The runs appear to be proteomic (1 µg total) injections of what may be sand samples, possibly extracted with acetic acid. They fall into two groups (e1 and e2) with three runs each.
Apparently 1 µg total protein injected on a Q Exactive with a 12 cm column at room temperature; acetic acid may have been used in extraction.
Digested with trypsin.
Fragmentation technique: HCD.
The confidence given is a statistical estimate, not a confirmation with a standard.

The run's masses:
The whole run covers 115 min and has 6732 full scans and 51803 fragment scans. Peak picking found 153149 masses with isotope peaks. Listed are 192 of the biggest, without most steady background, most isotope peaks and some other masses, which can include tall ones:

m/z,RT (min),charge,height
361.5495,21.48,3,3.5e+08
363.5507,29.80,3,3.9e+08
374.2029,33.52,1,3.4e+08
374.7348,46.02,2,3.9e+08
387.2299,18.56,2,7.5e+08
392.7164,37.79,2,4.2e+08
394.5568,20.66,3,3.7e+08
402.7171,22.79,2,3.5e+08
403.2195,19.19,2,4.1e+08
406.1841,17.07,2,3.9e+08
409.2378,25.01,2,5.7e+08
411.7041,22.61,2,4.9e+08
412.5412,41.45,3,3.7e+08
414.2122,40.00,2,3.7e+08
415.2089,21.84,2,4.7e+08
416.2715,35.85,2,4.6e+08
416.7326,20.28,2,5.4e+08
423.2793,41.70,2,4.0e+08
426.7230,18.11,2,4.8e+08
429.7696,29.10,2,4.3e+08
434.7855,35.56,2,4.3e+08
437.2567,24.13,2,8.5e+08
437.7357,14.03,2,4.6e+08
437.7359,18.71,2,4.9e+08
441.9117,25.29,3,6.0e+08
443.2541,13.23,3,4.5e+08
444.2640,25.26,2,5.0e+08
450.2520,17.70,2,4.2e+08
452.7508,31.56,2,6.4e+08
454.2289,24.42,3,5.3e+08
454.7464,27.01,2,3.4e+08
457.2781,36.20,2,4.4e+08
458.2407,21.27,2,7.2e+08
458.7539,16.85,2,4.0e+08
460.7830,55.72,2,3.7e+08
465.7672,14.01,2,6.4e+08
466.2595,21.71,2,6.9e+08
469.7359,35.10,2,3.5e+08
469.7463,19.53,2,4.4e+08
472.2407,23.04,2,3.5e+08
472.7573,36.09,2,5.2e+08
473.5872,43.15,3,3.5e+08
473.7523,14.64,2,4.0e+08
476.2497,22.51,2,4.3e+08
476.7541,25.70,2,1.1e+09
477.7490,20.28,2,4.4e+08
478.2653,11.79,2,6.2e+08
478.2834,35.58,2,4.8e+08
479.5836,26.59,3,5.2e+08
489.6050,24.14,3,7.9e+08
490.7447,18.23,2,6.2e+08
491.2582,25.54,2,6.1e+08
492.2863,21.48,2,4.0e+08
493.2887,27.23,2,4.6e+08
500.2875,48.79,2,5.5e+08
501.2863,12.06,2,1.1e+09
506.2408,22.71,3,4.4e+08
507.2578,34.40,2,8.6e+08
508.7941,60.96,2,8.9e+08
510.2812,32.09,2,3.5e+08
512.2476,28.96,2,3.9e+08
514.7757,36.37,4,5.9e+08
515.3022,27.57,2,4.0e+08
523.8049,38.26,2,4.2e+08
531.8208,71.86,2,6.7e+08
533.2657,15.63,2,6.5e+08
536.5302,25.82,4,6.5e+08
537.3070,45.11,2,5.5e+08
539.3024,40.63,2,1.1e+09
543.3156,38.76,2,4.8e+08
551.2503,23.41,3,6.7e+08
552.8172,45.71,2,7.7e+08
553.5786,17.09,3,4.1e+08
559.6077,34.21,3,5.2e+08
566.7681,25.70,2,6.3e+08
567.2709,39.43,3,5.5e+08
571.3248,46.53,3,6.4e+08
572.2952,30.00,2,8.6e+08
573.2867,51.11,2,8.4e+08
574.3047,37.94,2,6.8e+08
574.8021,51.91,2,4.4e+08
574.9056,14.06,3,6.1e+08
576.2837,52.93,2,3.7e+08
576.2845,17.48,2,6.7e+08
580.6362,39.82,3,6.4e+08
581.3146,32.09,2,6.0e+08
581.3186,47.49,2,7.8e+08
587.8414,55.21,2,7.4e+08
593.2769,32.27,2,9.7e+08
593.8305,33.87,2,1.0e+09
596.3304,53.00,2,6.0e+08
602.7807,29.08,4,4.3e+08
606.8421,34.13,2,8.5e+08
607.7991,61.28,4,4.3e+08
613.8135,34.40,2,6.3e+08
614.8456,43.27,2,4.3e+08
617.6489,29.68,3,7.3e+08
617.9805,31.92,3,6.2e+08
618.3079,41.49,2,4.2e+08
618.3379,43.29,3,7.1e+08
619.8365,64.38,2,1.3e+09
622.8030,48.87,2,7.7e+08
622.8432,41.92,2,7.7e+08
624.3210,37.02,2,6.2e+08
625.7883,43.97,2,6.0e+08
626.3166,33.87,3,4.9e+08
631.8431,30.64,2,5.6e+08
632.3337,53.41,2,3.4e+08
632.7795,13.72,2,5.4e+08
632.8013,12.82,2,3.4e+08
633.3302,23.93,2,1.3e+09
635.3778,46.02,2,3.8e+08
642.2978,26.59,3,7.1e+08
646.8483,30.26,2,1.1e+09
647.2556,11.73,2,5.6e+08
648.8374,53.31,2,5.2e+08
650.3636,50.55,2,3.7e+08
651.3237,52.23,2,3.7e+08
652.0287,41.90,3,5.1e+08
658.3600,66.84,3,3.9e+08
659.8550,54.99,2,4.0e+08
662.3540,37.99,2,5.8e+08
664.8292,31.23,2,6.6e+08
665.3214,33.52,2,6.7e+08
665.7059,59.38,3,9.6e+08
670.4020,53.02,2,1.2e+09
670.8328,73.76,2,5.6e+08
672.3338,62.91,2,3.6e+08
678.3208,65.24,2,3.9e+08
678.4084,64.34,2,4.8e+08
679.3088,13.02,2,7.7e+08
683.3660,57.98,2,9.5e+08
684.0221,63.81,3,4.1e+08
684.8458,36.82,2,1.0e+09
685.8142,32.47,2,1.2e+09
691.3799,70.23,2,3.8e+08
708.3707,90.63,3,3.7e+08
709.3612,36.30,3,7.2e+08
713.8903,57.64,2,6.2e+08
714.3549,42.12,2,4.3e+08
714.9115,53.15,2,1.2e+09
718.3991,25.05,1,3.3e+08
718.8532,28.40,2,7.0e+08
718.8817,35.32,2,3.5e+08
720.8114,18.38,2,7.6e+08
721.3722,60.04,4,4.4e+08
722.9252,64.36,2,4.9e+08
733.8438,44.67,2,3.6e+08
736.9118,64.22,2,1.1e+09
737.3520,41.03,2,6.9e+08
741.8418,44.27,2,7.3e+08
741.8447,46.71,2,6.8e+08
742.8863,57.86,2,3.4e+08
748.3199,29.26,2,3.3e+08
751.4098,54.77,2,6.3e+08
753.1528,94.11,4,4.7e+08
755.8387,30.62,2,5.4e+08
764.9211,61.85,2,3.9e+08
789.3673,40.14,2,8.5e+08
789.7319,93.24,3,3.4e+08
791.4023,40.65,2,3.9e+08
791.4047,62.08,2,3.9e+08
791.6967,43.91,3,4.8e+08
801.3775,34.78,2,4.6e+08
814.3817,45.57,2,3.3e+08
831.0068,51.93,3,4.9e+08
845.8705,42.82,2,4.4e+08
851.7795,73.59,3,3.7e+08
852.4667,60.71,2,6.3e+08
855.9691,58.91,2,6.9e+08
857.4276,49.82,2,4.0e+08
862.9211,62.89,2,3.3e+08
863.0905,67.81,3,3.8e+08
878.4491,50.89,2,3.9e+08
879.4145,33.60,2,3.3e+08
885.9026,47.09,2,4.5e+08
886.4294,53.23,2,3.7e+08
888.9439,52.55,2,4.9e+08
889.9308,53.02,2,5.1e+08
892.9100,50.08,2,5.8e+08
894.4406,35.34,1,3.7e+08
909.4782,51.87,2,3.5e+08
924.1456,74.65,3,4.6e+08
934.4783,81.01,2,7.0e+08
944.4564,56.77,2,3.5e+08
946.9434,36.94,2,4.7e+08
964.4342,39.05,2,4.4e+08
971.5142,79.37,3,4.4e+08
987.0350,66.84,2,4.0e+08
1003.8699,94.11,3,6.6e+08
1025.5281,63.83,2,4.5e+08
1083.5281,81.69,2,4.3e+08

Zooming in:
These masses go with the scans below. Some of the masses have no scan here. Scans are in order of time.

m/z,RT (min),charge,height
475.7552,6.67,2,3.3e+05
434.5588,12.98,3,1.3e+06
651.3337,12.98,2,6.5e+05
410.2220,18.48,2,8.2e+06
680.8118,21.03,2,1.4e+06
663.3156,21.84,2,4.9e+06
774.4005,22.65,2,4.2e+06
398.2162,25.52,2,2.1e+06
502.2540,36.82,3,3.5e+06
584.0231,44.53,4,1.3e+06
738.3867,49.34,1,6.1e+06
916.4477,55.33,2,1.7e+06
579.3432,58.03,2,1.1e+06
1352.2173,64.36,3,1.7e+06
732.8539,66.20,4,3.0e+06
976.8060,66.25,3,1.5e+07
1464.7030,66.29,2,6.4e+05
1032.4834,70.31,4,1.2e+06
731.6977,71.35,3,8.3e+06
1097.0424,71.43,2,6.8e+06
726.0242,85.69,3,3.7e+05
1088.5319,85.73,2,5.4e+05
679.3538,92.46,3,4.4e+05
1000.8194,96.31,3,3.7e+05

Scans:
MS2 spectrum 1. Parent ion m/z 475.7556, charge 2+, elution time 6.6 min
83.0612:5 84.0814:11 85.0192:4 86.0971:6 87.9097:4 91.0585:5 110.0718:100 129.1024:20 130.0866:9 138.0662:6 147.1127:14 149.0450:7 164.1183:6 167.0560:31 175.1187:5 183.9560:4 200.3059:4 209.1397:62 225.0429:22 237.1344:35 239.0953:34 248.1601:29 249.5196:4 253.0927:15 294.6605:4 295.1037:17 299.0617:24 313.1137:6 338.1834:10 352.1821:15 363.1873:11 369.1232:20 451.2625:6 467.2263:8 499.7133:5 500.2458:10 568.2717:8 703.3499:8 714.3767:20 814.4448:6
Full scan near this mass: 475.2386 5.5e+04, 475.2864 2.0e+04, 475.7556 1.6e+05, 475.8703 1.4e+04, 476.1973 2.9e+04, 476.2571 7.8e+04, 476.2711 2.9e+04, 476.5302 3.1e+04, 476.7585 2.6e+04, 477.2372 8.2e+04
Peak identities:
84.0814,Imm-K-NH3
86.0971,Imm-L/I
110.0718,Imm-H
129.1024,y1-H2O
130.0866,y1-NH3
147.1127,y1
209.1397,a2
237.1344,b2
248.1601,y2
253.0927,int(HD)
338.1834,b3
352.1821,b6++
363.1873,y3
451.2625,b4
467.2263,int(TIHD)
500.2458,y4
703.3499,b6
714.3767,y6
Call: HVTIHDTK 99%

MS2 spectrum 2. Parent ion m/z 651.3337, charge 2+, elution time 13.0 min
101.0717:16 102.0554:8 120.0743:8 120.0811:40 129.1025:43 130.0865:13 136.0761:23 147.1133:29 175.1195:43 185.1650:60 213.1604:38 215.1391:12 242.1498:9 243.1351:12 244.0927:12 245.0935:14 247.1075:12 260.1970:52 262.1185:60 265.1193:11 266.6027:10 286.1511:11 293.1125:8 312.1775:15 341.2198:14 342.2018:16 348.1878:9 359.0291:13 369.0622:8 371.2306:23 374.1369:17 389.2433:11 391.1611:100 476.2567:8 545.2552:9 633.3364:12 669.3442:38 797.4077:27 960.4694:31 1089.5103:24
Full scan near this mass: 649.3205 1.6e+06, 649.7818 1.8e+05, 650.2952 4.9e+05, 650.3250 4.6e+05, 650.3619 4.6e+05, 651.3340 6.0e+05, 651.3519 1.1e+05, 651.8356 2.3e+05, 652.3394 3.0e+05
Peak identities:
101.0717,Imm-Q
102.0554,Imm-E
136.0761,Imm-Y
175.1195,y1
185.1650,a2
213.1604,b2
312.1775,y2
342.2018,b3
545.2552,y8++
633.3364,b5
669.3442,y5
797.4077,y6
960.4694,y7
1089.5103,y8
Call: VLEYQTQQHR 99%

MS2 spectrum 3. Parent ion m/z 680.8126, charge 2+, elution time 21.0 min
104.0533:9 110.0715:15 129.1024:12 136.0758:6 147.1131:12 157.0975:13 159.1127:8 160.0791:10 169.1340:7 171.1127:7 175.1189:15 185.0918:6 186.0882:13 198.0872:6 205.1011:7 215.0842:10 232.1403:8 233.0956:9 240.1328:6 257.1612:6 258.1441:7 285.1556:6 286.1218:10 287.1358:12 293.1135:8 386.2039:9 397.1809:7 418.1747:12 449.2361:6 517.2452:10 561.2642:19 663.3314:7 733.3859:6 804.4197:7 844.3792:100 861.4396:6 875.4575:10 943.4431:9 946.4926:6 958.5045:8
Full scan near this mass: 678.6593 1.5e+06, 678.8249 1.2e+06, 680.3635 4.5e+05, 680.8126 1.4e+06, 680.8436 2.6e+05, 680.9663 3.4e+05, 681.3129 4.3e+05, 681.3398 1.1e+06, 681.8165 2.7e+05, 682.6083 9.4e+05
Peak identities:
104.0533,Imm-M
175.1189,y1
186.0882,int(AN)
205.1011,a2
215.0842,b2-H2O
232.1403,y2
233.0956,b2
285.1556,int(ANV)
286.1218,b3-H2O
287.1358,int(TAN)
386.2039,int(TANV)
418.1747,b4
517.2452,b5
561.2642,y5
844.3792,y8
943.4431,y9
Call: MTANVPADAEEGR 99%

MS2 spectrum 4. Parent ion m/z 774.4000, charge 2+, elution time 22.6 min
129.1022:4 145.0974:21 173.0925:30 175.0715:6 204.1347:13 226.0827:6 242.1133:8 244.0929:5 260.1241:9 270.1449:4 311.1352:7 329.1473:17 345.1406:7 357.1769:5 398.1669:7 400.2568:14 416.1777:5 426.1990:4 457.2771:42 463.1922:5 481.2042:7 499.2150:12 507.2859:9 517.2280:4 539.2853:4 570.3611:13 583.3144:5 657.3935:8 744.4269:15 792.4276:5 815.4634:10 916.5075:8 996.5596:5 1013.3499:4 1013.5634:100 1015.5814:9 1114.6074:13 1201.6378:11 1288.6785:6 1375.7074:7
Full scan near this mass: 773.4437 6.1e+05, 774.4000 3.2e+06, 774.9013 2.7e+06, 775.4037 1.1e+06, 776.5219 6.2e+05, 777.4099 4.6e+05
Peak identities:
129.1022,y1-H2O
145.0974,a2
173.0925,b2
175.0715,int(SS)
204.1347,y2
242.1133,b3-H2O
260.1241,b3
270.1449,int(PTA)
329.1473,b4-H2O
357.1769,int(PTAS)
400.2568,y4
416.1777,b5-H2O
457.2771,y5
507.2859,y11++
517.2280,b6-H2O
570.3611,y6
657.3935,y7
744.4269,y8
815.4634,y9
916.5075,y10
1013.5634,y11
1114.6074,y12
1201.6378,y13
1288.6785,y14
1375.7074,y15
Call: TASSSTPTASSIGPVGK 99%

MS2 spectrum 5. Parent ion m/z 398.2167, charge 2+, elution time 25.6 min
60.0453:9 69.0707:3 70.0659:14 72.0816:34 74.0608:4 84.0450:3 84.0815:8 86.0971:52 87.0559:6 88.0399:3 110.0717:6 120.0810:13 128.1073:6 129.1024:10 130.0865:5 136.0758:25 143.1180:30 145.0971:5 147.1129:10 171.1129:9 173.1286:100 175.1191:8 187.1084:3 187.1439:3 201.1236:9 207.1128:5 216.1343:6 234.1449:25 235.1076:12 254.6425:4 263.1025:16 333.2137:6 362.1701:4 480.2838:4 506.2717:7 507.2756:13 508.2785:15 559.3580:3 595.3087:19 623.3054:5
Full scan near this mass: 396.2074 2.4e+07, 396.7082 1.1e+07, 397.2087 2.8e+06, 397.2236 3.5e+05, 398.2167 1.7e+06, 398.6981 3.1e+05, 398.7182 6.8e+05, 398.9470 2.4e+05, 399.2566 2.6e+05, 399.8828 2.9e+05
Peak identities:
60.0453,a1
72.0816,Imm-V
84.0815,Imm-K-NH3
86.0971,Imm-L/I
88.0399,Imm-D
120.0810,Imm-F
129.1024,y1-H2O
130.0865,y1-NH3
147.1129,y1
173.1286,a2
187.1084,int(VS)
201.1236,b2
216.1343,y2-H2O
234.1449,y2
235.1076,int(DF-CO)
263.1025,int(DF)
333.2137,y3
362.1701,int(DFV)
480.2838,y4
595.3087,y5
Call: SIDFVSK 99%

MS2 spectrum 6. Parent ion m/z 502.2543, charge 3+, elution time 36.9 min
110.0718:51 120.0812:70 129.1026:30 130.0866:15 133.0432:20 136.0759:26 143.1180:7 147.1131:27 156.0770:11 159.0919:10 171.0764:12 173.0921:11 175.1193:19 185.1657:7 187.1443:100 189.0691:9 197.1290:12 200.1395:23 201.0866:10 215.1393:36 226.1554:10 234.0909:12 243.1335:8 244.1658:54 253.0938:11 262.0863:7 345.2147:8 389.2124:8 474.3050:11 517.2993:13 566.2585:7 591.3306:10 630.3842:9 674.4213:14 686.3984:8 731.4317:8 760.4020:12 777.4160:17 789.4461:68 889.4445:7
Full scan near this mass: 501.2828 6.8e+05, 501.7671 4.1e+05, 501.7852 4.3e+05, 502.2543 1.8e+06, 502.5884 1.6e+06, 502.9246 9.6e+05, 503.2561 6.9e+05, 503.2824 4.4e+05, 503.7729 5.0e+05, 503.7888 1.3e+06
Peak identities:
110.0718,Imm-H
120.0812,Imm-F
129.1026,y1-H2O
130.0866,y1-NH3
133.0432,a1
147.1131,y1
226.1554,y2-H2O
234.0909,a2
244.1658,y2
262.0863,b2
345.2147,y3
517.2993,y5
630.3842,y6
731.4317,y7
Call: C[Carbamidomethyl]TIDHFTLTATPK 99%

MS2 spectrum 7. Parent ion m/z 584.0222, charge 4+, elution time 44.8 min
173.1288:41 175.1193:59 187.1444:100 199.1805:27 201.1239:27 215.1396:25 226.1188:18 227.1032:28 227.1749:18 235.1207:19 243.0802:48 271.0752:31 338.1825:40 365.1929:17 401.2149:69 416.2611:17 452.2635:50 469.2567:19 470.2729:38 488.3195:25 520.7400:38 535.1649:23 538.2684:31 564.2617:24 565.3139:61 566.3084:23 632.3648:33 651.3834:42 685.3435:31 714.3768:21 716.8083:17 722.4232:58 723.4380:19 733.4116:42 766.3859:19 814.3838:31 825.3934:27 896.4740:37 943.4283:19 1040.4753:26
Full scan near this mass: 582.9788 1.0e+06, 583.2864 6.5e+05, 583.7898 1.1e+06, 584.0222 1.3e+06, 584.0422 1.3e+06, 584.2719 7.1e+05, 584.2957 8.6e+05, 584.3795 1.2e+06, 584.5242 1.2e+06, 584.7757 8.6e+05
Peak identities:
173.1288,a2
175.1193,y1
201.1239,b2
338.1825,b3
365.1929,int(HLN)
401.2149,y3
520.7400,y8++
538.2684,y4
564.2617,y9++
565.3139,b5
685.3435,y5
814.3838,y6
943.4283,y7
1040.4753,y8
Call: TVHLNPENWDSPEEFHPER 99%

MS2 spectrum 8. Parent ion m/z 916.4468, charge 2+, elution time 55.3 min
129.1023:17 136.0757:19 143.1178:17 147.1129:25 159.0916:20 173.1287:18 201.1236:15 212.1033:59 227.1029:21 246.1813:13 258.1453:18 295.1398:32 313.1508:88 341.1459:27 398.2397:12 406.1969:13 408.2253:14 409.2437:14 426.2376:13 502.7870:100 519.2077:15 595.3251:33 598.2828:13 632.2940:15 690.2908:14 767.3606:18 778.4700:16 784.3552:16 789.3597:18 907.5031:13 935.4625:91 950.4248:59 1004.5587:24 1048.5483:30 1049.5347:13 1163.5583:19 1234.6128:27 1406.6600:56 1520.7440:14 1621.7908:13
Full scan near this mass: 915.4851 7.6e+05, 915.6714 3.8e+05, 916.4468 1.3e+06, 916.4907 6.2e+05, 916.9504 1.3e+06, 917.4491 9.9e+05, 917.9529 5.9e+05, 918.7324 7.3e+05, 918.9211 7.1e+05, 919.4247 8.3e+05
Peak identities:
129.1023,y1-H2O
136.0757,Imm-Y
147.1129,y1
159.0916,Imm-W
212.1033,b2
246.1813,y2
295.1398,b3-H2O
313.1508,b3
341.1459,int(PAGD)
398.2397,a4
408.2253,b4-H2O
409.2437,y3
426.2376,b4
595.3251,y4
598.2828,b6
690.2908,int(PAGDWY)
784.3552,b8
935.4625,y8
1048.5483,y9
1234.6128,y11
1406.6600,y13
Call: PNTIGDADLPAGDWYVK 99%

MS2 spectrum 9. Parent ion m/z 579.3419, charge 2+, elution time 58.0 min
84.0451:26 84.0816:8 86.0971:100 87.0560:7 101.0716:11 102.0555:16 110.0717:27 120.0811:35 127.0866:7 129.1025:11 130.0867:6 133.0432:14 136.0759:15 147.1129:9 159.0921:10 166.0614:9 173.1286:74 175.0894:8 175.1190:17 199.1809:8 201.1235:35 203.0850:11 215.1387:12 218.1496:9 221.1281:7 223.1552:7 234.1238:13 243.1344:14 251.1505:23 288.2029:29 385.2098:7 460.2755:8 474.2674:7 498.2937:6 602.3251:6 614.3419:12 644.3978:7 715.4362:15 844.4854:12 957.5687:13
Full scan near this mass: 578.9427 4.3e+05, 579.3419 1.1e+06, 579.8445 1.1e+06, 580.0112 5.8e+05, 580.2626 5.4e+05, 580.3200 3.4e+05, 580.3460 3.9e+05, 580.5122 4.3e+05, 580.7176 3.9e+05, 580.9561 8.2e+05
Peak identities:
84.0451,Imm-E-H2O
84.0816,Imm-K-NH3
86.0971,Imm-L/I
102.0555,Imm-E
129.1025,y1-H2O
130.0867,y1-NH3
147.1129,y1
173.1286,a2
201.1235,b2
215.1387,int(LE-CO)
218.1496,y2
243.1344,int(LE)
385.2098,int(LEAA)
460.2755,y4
644.3978,y6
715.4362,y7
844.4854,y8
957.5687,y9
Call: SILEAALLEAK 99%

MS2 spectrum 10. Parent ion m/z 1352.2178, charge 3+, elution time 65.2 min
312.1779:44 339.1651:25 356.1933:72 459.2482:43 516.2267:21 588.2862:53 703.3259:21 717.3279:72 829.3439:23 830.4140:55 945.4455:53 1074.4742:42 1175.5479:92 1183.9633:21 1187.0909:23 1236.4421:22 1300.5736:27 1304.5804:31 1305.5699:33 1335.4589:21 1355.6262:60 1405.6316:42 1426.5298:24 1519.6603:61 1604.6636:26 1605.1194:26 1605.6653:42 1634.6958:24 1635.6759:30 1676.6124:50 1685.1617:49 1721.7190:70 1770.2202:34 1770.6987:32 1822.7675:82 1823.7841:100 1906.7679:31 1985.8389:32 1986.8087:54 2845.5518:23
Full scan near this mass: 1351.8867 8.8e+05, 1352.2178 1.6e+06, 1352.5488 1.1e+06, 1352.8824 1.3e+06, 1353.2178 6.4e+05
Peak identities:
312.1779,y2
339.1651,b3-NH3
356.1933,b3
459.2482,y3
516.2267,b4
588.2862,y4
703.3259,y11++
717.3279,y5
829.3439,b7-NH3
830.4140,y6
945.4455,y7
1074.4742,y8
1175.5479,y9
1304.5804,y10
1405.6316,y11
1519.6603,y12
1605.1194,y27++
1634.6958,y13
1676.6124,y28-NH3++
1685.1617,y28++
1721.7190,y14
1770.2202,y30++
1822.7675,y15
1823.7841,y15 M+1
1906.7679,y32++
1985.8389,y16
Call: NQLC[Carbamidomethyl]GLC[Carbamidomethyl]GN[Deamidated]NDDESTNEFYTSDNTETEDIEEFHR 30% / NQLC[Carbamidomethyl]GLC[Carbamidomethyl]GNNDDESTN[Deamidated]EFYTSDNTETEDIEEFHR 30% / NQLC[Carbamidomethyl]GLC[Carbamidomethyl]GNN[Deamidated]DDESTNEFYTSDNTETEDIEEFHR 25%
The site of the modification is ambiguous.

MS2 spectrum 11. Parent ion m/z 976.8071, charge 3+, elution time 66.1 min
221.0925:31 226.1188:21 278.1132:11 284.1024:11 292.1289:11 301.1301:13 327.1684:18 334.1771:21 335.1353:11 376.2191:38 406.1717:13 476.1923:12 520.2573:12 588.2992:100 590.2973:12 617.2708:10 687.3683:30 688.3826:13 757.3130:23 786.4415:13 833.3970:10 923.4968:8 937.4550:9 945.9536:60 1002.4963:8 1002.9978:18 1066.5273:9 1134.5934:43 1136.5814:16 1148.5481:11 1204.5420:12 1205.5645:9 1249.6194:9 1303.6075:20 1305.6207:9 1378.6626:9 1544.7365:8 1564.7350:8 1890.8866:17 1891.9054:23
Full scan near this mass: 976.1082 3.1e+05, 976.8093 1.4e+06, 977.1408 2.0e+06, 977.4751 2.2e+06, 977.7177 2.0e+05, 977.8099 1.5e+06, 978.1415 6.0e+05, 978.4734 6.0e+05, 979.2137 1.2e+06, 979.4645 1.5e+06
Peak identities:
221.0925,b2
226.1188,int(PQ)
278.1132,int(NY)
292.1289,int(YGA)
301.1301,int(WN)
327.1684,int(PQT)
334.1771,b3
335.1353,int(NYG)
376.2191,y4
406.1717,int(NYGA)
520.2573,b4
588.2992,y6
617.2708,b5-NH3
687.3683,y7
757.3130,int(PQTWED)
786.4415,y8
833.3970,y15++
923.4968,y9
945.9536,y17++
1002.4963,y18++
1002.9978,y18++ M+1
1066.5273,y20++
1134.5934,y11
1249.6194,y12
1378.6626,y13
1564.7350,y14
1890.8866,y17
1891.9054,y17 M+1
Call: GYIWNYGALPQTWEDPNHVVPDTGAK 99%

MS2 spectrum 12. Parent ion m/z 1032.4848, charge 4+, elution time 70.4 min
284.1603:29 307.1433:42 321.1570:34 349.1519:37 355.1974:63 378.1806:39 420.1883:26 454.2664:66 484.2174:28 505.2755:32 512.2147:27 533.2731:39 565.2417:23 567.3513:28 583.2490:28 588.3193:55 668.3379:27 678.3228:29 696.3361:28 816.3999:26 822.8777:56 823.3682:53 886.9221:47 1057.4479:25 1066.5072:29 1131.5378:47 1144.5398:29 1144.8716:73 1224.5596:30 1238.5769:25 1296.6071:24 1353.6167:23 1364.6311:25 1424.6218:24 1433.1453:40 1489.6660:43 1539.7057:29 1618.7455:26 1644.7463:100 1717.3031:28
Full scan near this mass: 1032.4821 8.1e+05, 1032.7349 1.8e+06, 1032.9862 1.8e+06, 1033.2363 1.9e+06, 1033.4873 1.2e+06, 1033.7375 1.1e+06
Peak identities:
284.1603,int(PVS)
307.1433,y2
349.1519,int(SGGF)
355.1974,int(PVSA)
378.1806,y3
454.2664,int(PVSAV)
505.2755,a6
533.2731,b6
565.2417,int(PGEHGS)
567.3513,int(PVSAVL)
588.3193,y5
668.3379,a7
678.3228,b7-H2O
696.3361,b7
816.3999,y8
822.8777,y16++
886.9221,y17++
1131.5378,y21++
1144.5398,y32+++
1144.8716,y32+++ M+1
1224.5596,y12
1424.6218,y26-NH3++
1433.1453,y26++
1489.6660,y27++
1644.7463,y16
Call: ALSGGFYPVSAVLC[Carbamidomethyl]DDNVMMNIKPGEHGSTYGGNPLAC[Carbamidomethyl]K 90%

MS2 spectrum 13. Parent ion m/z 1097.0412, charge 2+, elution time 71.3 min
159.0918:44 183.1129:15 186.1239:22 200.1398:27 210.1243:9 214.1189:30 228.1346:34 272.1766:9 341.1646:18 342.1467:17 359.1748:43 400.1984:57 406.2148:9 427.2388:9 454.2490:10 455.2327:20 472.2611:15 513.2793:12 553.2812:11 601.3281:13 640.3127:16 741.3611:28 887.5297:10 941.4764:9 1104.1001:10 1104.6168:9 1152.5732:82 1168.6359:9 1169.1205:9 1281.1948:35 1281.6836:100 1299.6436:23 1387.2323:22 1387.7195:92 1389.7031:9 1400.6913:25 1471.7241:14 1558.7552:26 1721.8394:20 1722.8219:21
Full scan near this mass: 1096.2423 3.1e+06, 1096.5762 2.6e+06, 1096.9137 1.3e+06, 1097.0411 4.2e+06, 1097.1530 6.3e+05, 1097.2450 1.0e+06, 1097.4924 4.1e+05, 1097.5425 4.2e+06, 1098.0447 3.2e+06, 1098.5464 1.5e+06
Peak identities:
200.1398,a2
210.1243,b2-H2O
228.1346,b2
341.1646,b3-H2O
342.1467,b3-NH3
359.1748,b3
406.2148,y3
454.2490,b4-H2O
455.2327,b4-NH3
472.2611,b4
553.2812,y4
640.3127,y5
741.3611,y6
941.4764,y8
1152.5732,y10
1299.6436,y11
1400.6913,y12
1471.7241,y13
1558.7552,y14
Call: QVMLYSATFPNTVTSFMQK 99%

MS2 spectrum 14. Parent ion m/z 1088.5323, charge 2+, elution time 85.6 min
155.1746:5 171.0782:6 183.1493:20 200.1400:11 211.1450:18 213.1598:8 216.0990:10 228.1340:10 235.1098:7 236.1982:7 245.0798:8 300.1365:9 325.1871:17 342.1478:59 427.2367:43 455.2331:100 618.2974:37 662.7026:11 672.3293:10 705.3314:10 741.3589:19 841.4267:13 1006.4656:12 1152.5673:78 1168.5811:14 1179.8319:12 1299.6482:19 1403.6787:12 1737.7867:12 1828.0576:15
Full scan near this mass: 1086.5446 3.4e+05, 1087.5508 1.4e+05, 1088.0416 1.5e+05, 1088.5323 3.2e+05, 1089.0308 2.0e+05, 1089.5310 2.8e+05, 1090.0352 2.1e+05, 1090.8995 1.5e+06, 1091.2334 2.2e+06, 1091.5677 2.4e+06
Relative to scan 13, this peptide measures about 17.02 Da lighter. The peaks in common include that scan's y6, y10 and y11. Moved by the same mass: scan 13's b3 to 342.1478, b4 to 455.2331.
Peak identities:
216.0990,int(NT)
235.1098,int(SF)
342.1478,b3
427.2367,a4
455.2331,b4
618.2974,b5
705.3314,b6
741.3589,y6
1006.4656,b9-H2O
1152.5673,y10
1299.6482,y11
Call: [Gln->pyro-Glu]-QVMLYSATFPNTVTSFMQK 90%

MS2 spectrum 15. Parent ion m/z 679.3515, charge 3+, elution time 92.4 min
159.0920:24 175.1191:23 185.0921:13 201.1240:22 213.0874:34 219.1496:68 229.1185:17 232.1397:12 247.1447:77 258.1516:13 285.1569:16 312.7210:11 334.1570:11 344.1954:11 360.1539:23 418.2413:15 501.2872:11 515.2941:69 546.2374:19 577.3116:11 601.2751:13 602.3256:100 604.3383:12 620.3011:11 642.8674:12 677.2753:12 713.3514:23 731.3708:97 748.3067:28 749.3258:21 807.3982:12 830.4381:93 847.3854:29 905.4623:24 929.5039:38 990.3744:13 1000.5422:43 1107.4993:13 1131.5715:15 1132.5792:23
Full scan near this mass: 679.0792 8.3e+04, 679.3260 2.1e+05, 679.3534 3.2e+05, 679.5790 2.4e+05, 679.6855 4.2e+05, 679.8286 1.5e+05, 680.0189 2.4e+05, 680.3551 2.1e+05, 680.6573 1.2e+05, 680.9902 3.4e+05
Peak identities:
159.0920,Imm-W
175.1191,y1
185.0921,int(SP)
201.1240,int(VE-CO)
213.0874,int(PD)
219.1496,a2
229.1185,int(VE)
232.1397,y2
247.1447,b2
258.1516,y5++
334.1570,int(FW)
360.1539,int(PDF)
418.2413,y4
515.2941,y5
546.2374,int(PDFW)
602.3256,y6
677.2753,int(PDFWM)
713.3514,y7-H2O
731.3708,y7
830.4381,y8
905.4623,b7
929.5039,y9
1000.5422,y10
1131.5715,y11
Call: VFLPDFWMAVVESPSVGR 99%

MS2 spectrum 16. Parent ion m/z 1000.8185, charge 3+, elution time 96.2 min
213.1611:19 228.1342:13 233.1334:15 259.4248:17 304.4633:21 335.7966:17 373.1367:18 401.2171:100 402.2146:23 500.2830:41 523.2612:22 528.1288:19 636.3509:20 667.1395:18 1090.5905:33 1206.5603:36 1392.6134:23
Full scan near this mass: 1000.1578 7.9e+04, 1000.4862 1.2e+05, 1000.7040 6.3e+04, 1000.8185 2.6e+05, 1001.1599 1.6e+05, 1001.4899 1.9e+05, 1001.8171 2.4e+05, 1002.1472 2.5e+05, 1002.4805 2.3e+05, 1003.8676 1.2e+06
Peak identities:
213.1611,b2
401.2171,y3
500.2830,y4
1206.5603,y10
1392.6134,y12
Call: VLVFEDSYNGVLSALDAGMQC[Carbamidomethyl]VMVPER as its M+1 isotope 55% / VLVFEDSYN[Deamidated]GVLSALDAGMQC[Carbamidomethyl]VMVPER 5%
Deamidation and a 13C precursor both add about 1 Da.

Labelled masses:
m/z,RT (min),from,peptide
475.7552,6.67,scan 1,HVTIHDTK
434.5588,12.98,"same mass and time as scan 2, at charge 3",VLEYQTQQHR
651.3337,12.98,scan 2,VLEYQTQQHR
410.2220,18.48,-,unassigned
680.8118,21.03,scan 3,MTANVPADAEEGR
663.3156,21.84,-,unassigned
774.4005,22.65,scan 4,TASSSTPTASSIGPVGK
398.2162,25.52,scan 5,SIDFVSK
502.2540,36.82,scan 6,C[Carbamidomethyl]TIDHFTLTATPK
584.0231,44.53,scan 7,TVHLNPENWDSPEEFHPER
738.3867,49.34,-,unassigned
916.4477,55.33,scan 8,PNTIGDADLPAGDWYVK
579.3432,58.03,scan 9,SILEAALLEAK
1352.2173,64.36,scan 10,NQLC[Carbamidomethyl]GLC[Carbamidomethyl]GN[Deamidated]NDDESTNEFYTSDNTETEDIEEFHR (site uncertain)
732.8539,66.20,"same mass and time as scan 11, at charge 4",GYIWNYGALPQTWEDPNHVVPDTGAK
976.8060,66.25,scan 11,GYIWNYGALPQTWEDPNHVVPDTGAK
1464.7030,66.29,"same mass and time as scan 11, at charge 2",GYIWNYGALPQTWEDPNHVVPDTGAK
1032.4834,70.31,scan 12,ALSGGFYPVSAVLC[Carbamidomethyl]DDNVMMNIKPGEHGSTYGGNPLAC[Carbamidomethyl]K
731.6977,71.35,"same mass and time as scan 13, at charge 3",QVMLYSATFPNTVTSFMQK
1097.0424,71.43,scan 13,QVMLYSATFPNTVTSFMQK
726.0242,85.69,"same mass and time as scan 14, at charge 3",[Gln->pyro-Glu]-QVMLYSATFPNTVTSFMQK
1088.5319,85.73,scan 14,[Gln->pyro-Glu]-QVMLYSATFPNTVTSFMQK
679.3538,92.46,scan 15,VFLPDFWMAVVESPSVGR
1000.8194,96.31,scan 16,VLVFEDSYNGVLSALDAGMQC[Carbamidomethyl]VMVPER as its M+1 isotope (uncertain)